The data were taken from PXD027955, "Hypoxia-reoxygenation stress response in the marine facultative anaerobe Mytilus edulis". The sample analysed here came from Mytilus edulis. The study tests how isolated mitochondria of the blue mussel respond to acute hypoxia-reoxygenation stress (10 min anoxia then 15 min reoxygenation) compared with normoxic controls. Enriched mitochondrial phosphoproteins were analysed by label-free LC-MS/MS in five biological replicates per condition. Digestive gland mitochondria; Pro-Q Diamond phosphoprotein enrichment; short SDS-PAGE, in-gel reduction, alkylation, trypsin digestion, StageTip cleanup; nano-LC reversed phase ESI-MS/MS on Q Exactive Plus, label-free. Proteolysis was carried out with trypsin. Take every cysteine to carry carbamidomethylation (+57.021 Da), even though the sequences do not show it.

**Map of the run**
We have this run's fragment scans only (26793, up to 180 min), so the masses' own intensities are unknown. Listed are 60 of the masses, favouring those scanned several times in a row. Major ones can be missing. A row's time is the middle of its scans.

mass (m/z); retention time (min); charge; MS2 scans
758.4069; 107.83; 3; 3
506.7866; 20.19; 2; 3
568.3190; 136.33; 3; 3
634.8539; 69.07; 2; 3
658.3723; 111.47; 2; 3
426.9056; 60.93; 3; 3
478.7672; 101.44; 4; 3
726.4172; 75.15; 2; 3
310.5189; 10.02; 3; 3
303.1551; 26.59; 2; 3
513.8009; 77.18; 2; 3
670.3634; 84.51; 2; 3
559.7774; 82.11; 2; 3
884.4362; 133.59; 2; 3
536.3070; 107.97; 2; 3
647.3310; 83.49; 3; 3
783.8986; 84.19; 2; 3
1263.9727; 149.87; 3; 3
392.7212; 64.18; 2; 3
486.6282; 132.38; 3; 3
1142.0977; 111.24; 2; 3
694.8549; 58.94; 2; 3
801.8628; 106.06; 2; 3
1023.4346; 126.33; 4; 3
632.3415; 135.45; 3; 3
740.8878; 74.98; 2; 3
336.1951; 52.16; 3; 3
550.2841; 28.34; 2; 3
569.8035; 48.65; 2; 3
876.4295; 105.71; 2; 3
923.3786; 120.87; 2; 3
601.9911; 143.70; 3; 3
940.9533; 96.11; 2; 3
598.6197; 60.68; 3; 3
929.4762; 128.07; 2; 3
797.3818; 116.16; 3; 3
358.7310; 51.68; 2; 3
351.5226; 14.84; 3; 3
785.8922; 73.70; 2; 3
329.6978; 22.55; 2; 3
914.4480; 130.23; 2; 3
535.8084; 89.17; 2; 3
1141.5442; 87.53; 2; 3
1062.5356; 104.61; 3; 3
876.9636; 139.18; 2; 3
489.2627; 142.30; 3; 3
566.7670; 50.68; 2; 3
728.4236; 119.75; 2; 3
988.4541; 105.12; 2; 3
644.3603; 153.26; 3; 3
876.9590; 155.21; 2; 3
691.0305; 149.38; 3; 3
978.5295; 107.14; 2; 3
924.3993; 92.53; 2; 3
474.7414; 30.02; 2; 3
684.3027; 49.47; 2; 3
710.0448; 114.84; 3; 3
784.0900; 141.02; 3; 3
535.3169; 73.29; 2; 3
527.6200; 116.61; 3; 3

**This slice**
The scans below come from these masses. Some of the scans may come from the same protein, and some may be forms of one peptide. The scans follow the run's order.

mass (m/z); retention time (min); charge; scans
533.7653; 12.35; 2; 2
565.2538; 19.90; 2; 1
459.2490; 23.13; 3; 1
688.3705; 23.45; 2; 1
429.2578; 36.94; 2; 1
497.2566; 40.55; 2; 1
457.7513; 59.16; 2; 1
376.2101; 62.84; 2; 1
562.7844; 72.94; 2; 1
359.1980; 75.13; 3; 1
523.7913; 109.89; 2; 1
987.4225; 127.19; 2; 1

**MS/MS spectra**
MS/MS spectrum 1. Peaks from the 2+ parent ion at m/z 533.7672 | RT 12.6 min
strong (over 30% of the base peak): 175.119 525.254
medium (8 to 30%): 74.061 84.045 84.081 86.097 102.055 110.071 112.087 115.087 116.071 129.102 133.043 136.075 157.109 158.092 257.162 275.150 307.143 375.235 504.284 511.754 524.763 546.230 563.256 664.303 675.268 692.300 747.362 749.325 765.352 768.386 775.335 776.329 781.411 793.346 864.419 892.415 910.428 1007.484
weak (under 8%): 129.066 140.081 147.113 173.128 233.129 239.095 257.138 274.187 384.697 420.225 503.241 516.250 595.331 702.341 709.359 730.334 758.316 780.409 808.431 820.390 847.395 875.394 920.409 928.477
Peak annotations: 525.25: p-17^2+ | 175.12: y1 | 910.43: y7 | 793.35: b6 | 692.30: b5 | 864.42: a7 | 563.26: b4 | 158.09: y1-17 | 747.36: y6 | 112.09: R-17 immonium | 375.24: y3 | 892.42: b7 | 157.11: y1-18 | 775.34: b6-18 | 102.06: E immonium | 524.76: p-18^2+ | 664.30: a5 | 675.27: b5-17 | 74.06: T immonium | 765.35: a6 | 84.05: E-18 immonium | 136.08: Y immonium | 546.23: b4-17 | 257.16: y2-17 | 730.33: y6-17 | 274.19: y2 | 875.39: b7-17
Peptide: RYNEETVR 0.99
From: Tetraspanin (MEDL_65061, A0A8S3V7D8)

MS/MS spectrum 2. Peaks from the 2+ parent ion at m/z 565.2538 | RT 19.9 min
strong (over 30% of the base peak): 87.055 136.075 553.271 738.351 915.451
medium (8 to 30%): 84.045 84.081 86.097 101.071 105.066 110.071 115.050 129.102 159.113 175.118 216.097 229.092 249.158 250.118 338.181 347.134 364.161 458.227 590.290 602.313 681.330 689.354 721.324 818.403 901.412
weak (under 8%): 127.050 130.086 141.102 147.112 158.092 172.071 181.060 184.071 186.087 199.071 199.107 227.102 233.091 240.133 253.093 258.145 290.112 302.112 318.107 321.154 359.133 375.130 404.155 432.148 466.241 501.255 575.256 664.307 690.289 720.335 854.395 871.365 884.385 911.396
Peak annotations: 738.35: y6 | 87.06: a2 | 136.08: Y immonium | 553.27: y4 | 229.09: b3 | 901.41: y7 | 681.33: y5 | 175.12: y1 | 115.05: b2 | 338.18: y2 | 721.32: y6-17 | 216.10: internal QS | 84.05: Q-17 immonium | 101.07: Q immonium | 321.15: y2-17 | 172.07: internal GN | 466.24: y3 | 664.31: y5-17 | 158.09: y1-17 | 720.34: y6-18 | 884.39: y7-17 | 432.15: b5-17 | 375.13: b4-17 | 186.09: internal GQ
Peptide: GGNYGQSQYR 0.99
From: EPS8 (MEDL_2299, A0A8S3PRT9)

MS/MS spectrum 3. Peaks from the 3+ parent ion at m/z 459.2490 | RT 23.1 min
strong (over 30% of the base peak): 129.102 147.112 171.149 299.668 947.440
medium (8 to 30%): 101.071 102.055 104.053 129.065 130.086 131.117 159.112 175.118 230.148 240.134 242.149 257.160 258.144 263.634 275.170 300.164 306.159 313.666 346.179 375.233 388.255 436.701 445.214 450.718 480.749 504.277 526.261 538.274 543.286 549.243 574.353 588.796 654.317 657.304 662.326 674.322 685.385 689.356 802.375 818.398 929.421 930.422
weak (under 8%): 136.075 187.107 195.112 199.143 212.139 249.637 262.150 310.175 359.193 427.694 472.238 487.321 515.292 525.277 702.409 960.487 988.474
Peak annotations: 129.10: y1-18 | 147.11: y1 | 101.07: Q immonium | 130.09: y1-17 | 258.14: y2-17 | 574.35: y5 | 104.05: M immonium | 388.26: y3 | 526.26: b4-17 | 543.29: b4 | 674.32: b5 | 257.16: y2-18 | 102.06: E immonium | 275.17: y2 | 263.63: b4-17^2+ | 436.70: b7-17^2+ | 445.21: b7^2+ | 657.30: b5-17 | 685.39: y6-17 | 802.38: b6 | 960.49: a8 | 515.29: a4 | 988.47: b8 | 525.28: b4-18 | 487.32: y4 | 702.41: y6
Peptide: KREEMQSVLQK 0.99
From: Large ribosomal subunit protein eL36 (MEDL_18049, A0A8S3R313)

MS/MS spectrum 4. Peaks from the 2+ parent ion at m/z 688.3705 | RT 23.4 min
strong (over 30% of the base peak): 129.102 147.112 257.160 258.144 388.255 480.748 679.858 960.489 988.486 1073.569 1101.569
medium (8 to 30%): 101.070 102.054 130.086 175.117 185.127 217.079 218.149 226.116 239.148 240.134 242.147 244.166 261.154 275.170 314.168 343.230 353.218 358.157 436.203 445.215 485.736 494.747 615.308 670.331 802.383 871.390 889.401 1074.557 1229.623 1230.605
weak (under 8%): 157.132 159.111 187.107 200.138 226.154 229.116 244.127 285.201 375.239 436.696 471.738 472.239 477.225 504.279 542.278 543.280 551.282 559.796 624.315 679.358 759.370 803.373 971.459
The same neutral mass as scan 3, in a different charge state and at about the same time. The peaks in common include scan 3's b4, b6, b7^2+, b8, y1, y2 and y3.
Peak annotations: 129.10: y1-18 | 1101.57: b9 | 988.49: b8 | 258.14: y2-17 | 1073.57: a9 | 960.49: a8 | 147.11: y1 | 679.86: p-17^2+ | 257.16: y2-18 | 388.26: y3 | 130.09: y1-17 | 275.17: y2 | 1229.62: b10 | 445.22: b7^2+ | 494.75: b8^2+ | 802.38: b6 | 889.40: b7 | 101.07: Q immonium | 871.39: b7-18 | 436.20: b7-18^2+ | 242.15: internal LQ | 1230.61: y10-17 | 102.05: E immonium | 485.74: b8-18^2+ | 615.31: b10^2+ | 551.28: b9^2+ | 543.28: b4 | 971.46: b8-17 | 159.11: internal SV-28 | 187.11: internal SV | 624.32: y10^2+ | 542.28: b9-18^2+ | 285.20: b2 | 436.70: b7-17^2+ | 679.36: p-18^2+
Peptide: KREEMQSVLQK 0.99
From: Large ribosomal subunit protein eL36 (MEDL_18049, A0A8S3R313)

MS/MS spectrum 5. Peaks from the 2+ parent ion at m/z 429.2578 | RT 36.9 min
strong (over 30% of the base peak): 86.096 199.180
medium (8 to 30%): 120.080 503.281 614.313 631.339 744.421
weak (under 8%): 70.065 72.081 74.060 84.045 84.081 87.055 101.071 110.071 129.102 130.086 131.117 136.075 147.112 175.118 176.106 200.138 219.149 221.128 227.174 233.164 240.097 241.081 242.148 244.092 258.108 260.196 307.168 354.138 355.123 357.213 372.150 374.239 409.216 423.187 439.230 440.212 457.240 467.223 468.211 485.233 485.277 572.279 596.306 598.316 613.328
Peak annotations: 86.10: L/I immonium | 199.18: a2 | 631.34: y5 | 614.31: y5-17 | 744.42: y6 | 503.28: y4 | 613.33: y5-18 | 374.24: y3 | 372.15: internal QEN | 129.10: y1-18 | 147.11: y1 | 84.08: K-17 immonium | 101.07: Q immonium | 227.17: b2 | 84.05: E-18 immonium | 130.09: y1-17 | 258.11: internal QE | 354.14: internal QEN-18 | 260.20: y2 | 244.09: internal EN | 485.23: internal LQEN | 242.15: internal LQ | 357.21: y3-17 | 307.17: y5-18^2+ | 240.10: internal QE-18 | 87.06: N immonium | 598.32: b5
Peptide: LLQENIK 0.99
From: Tetraspanin (MEDL_65061, A0A8S3V7D8)

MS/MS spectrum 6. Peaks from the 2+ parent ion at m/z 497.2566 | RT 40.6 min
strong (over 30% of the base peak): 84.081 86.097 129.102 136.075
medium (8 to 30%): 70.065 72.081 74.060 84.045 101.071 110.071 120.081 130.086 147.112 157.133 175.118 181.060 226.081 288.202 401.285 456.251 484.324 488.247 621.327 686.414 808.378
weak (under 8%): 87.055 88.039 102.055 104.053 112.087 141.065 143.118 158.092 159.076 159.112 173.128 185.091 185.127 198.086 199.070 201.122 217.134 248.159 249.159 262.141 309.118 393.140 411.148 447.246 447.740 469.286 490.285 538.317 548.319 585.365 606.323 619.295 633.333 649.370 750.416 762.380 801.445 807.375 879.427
Peak annotations: 86.10: L/I immonium | 175.12: y1 | 84.05: Q-17 immonium | 401.29: y3 | 288.20: y2 | 101.07: a1 | 74.06: T immonium | 484.32: y4-64 | 686.41: y6-64 | 226.08: b2-18 | 488.25: p-18^2+ | 548.32: y4 | 104.05: M immonium | 649.37: y5 | 88.04: D immonium | 158.09: y1-17 | 750.42: y6 | 801.45: y7-64 | 112.09: R-17 immonium
Peptide: QDTTM[+15.9949]LIR 0.99
From: BLNK (MEDL_15375, A0A8S3R6I0)

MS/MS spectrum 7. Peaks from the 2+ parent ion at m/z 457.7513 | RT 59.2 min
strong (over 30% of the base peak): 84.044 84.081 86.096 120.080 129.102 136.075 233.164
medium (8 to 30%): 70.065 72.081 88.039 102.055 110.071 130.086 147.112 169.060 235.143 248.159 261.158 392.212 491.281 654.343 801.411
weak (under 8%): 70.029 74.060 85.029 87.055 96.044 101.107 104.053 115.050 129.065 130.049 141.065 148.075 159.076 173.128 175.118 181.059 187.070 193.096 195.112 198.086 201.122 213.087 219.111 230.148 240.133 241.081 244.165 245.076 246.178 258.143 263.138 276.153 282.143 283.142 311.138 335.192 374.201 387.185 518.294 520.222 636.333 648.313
Peak annotations: 86.10: L/I immonium | 129.10: y1-18 | 120.08: F immonium | 84.08: K-17 immonium | 233.16: a2 | 136.08: Y immonium | 654.34: y6 | 392.21: y4 | 72.08: V immonium | 147.11: y1 | 491.28: y5 | 261.16: b2 | 130.09: y1-17 | 235.14: internal YV-28 | 801.41: y7 | 248.16: y2 | 374.20: y4-18 | 263.14: internal YV | 74.06: T immonium | 283.14: internal FY-28 | 335.19: y3 | 230.15: y2-18 | 636.33: y6-18 | 101.11: K immonium | 311.14: internal FY
Peptide: LFYVGSTK 0.99
From: SLC7A5 (MEDL_9113, A0A8S3QFK6)

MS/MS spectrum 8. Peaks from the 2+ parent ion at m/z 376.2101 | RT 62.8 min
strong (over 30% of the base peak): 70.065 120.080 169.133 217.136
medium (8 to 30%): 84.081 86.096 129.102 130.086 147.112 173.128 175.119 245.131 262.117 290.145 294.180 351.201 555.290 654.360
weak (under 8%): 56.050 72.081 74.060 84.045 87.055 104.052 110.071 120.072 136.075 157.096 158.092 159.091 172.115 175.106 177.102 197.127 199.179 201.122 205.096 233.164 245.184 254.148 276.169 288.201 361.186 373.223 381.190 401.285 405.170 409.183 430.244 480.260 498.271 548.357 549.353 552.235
Peak annotations: 70.07: P immonium | 169.13: a2 | 120.08: F immonium | 555.29: y5 | 129.10: y1-18 | 654.36: y6 | 130.09: y1-17 | 147.11: y1 | 84.08: K-17 immonium | 351.20: y3 | 262.12: internal GFG | 294.18: y2 | 177.10: internal GF-28 | 197.13: b2 | 72.08: V immonium | 498.27: y4 | 205.10: internal GF | 254.15: b3 | 361.19: internal VGFG | 480.26: y4-18 | 157.10: internal VG | 276.17: y2-18 | 409.18: internal GFGF
Peptide: PVGFGFK 0.99
From: BLNK (MEDL_15375, A0A8S3R6I0)

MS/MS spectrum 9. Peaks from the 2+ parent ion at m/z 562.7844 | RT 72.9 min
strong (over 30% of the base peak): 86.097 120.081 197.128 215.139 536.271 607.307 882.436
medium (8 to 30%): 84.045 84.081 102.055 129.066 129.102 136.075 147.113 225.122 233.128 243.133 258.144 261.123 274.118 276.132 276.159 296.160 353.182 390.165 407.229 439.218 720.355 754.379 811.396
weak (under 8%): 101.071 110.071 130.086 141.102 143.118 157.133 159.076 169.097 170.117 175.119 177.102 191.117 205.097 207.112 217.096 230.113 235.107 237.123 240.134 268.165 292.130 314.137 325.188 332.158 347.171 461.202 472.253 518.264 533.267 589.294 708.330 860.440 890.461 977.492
Peak annotations: 215.14: a2 | 536.27: y4 | 120.08: F immonium | 86.10: L/I immonium | 882.44: y8 | 607.31: y5 | 811.40: y7 | 296.16: b3-18 | 390.17: internal PYE | 129.07: internal AG | 233.13: internal PY-28 | 261.12: internal PY | 84.08: K-17 immonium | 276.16: y2 | 243.13: b2 | 129.10: y1-18 | 147.11: y1 | 258.14: y2-18 | 102.06: a1 | 84.05: E-18 immonium | 353.18: b4-18 | 136.08: Y immonium | 439.22: y3 | 754.38: y6 | 225.12: b2-18 | 276.13: internal AGF | 177.10: internal GF-28 | 205.10: internal GF | 130.09: y1-17 | 518.26: b5 | 169.10: internal AP | 589.29: b6 | 461.20: internal APYE | 101.07: internal AG-28 | 332.16: internal APY | 141.10: internal AP-28 | 347.17: internal AGFA
Peptide: EIAGFAPYEK 0.99
From: Large ribosomal subunit protein eL36 (MEDL_18049, A0A8S3R313)

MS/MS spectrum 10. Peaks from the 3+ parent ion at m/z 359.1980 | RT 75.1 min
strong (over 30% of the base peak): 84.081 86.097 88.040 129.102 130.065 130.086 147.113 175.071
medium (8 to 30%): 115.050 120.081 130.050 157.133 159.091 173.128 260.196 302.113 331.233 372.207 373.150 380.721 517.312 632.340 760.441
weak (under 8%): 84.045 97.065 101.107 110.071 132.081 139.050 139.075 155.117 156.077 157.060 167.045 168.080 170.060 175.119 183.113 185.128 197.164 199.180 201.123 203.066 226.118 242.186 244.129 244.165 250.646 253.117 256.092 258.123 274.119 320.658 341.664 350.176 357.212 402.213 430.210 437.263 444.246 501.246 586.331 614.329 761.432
Peak annotations: 129.10: y1-18 | 86.10: L/I immonium | 84.08: K-17 immonium | 147.11: y1 | 88.04: a1 | 175.07: a2 | 130.09: y1-17 | 260.20: y2 | 632.34: y5 | 173.13: internal SL-28 | 159.09: W immonium | 331.23: y3 | 373.15: internal DWA | 760.44: y6 | 302.11: internal DW | 372.21: y6-17^2+ | 517.31: y4 | 157.13: internal AL-28 | 380.72: y6^2+ | 242.19: y2-18 | 614.33: y5-18 | 203.07: b2 | 244.13: internal KD | 258.12: internal WA | 501.25: internal KDWA | 357.21: internal LKD | 274.12: internal DW-28 | 437.26: y7^2+ | 101.11: K immonium | 430.21: internal KDW | 183.11: internal SL-18 | 444.25: b4 | 185.13: internal AL | 250.65: y4-17^2+ | 201.12: internal SL
Peptide: DSLKDWALK 0.99
From: Tetraspanin (MEDL_65061, A0A8S3V7D8)

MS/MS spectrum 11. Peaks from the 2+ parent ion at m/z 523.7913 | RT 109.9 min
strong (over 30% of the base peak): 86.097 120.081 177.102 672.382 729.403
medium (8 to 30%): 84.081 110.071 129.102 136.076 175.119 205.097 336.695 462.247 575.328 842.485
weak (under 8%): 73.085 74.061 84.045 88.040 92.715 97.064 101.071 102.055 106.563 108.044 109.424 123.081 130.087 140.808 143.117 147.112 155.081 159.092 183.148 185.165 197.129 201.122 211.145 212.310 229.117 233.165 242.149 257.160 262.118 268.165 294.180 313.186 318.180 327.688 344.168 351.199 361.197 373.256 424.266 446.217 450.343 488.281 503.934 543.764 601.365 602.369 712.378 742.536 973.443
Peak annotations: 86.10: L/I immonium | 729.40: y6 | 120.08: F immonium | 177.10: a2 | 672.38: y5 | 842.49: y7 | 205.10: b2 | 336.70: y5^2+ | 175.12: y1 | 462.25: y3 | 575.33: y4 | 183.15: internal PL-28 | 159.09: W immonium | 74.06: T immonium | 155.08: internal GP | 712.38: y6-17 | 361.20: y2 | 318.18: b3 | 344.17: y2-17 | 268.17: internal LGP | 327.69: y5-18^2+ | 211.15: internal PL
Peptide: GFLGPLTWR 0.99
From: phosphatidylserine decarboxylase (MEDL_65859, A0A8S3V9Y8)

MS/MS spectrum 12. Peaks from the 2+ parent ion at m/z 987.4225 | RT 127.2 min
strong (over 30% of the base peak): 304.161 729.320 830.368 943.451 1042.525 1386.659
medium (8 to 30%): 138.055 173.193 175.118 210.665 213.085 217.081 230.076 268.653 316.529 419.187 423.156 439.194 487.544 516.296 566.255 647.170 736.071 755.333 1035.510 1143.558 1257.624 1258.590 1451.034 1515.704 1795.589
Peak annotations: 943.45: y7 | 304.16: y2 | 830.37: y6 | 1386.66: y11 | 729.32: y5 | 1042.53: y8 | 1257.62: y10 | 1143.56: y9 | 1515.70: y12 | 230.08: b2 | 566.26: y4 | 419.19: y3 | 175.12: y1
Peptide: DNNDEENTVLTYFDER 0.99
From: Adk (MEDL_53731, A0A8S3U7C8)

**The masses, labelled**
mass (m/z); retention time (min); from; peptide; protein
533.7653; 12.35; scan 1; RYNEETVR; Tetraspanin (A0A8S3V7D8)
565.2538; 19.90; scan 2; GGNYGQSQYR; EPS8 (A0A8S3PRT9)
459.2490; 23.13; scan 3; KREEMQSVLQK; Large ribosomal subunit protein eL36 (A0A8S3R313)
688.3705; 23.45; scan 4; KREEMQSVLQK; Large ribosomal subunit protein eL36 (A0A8S3R313)
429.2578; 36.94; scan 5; LLQENIK; Tetraspanin (A0A8S3V7D8)
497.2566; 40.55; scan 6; QDTTM[+15.9949]LIR; BLNK (A0A8S3R6I0)
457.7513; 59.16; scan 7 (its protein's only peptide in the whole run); LFYVGSTK; SLC7A5 (A0A8S3QFK6) (rests on one peptide)
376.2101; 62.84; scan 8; PVGFGFK; BLNK (A0A8S3R6I0)
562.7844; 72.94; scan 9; EIAGFAPYEK; Large ribosomal subunit protein eL36 (A0A8S3R313)
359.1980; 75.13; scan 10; DSLKDWALK; Tetraspanin (A0A8S3V7D8)
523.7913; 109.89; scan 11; GFLGPLTWR; phosphatidylserine decarboxylase (A0A8S3V9Y8)
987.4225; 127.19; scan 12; DNNDEENTVLTYFDER; Adk (A0A8S3U7C8)

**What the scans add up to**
- Scans 1, 5 and 10: 3 peptides of Tetraspanin (MEDL_65061, A0A8S3V7D8). These scans cover residues 123-129, 131-138 and 215-223 of its 257 residues.
- Scans 3, 4 and 9: 2 peptides of Large ribosomal subunit protein eL36 (MEDL_18049, A0A8S3R313). These scans cover residues 93-102 and 133-143 of its 151 residues.
- Scans 6 and 8: 2 peptides of BLNK (MEDL_15375, A0A8S3R6I0). These scans cover residues 25-31 and 234-241 of its 245 residues.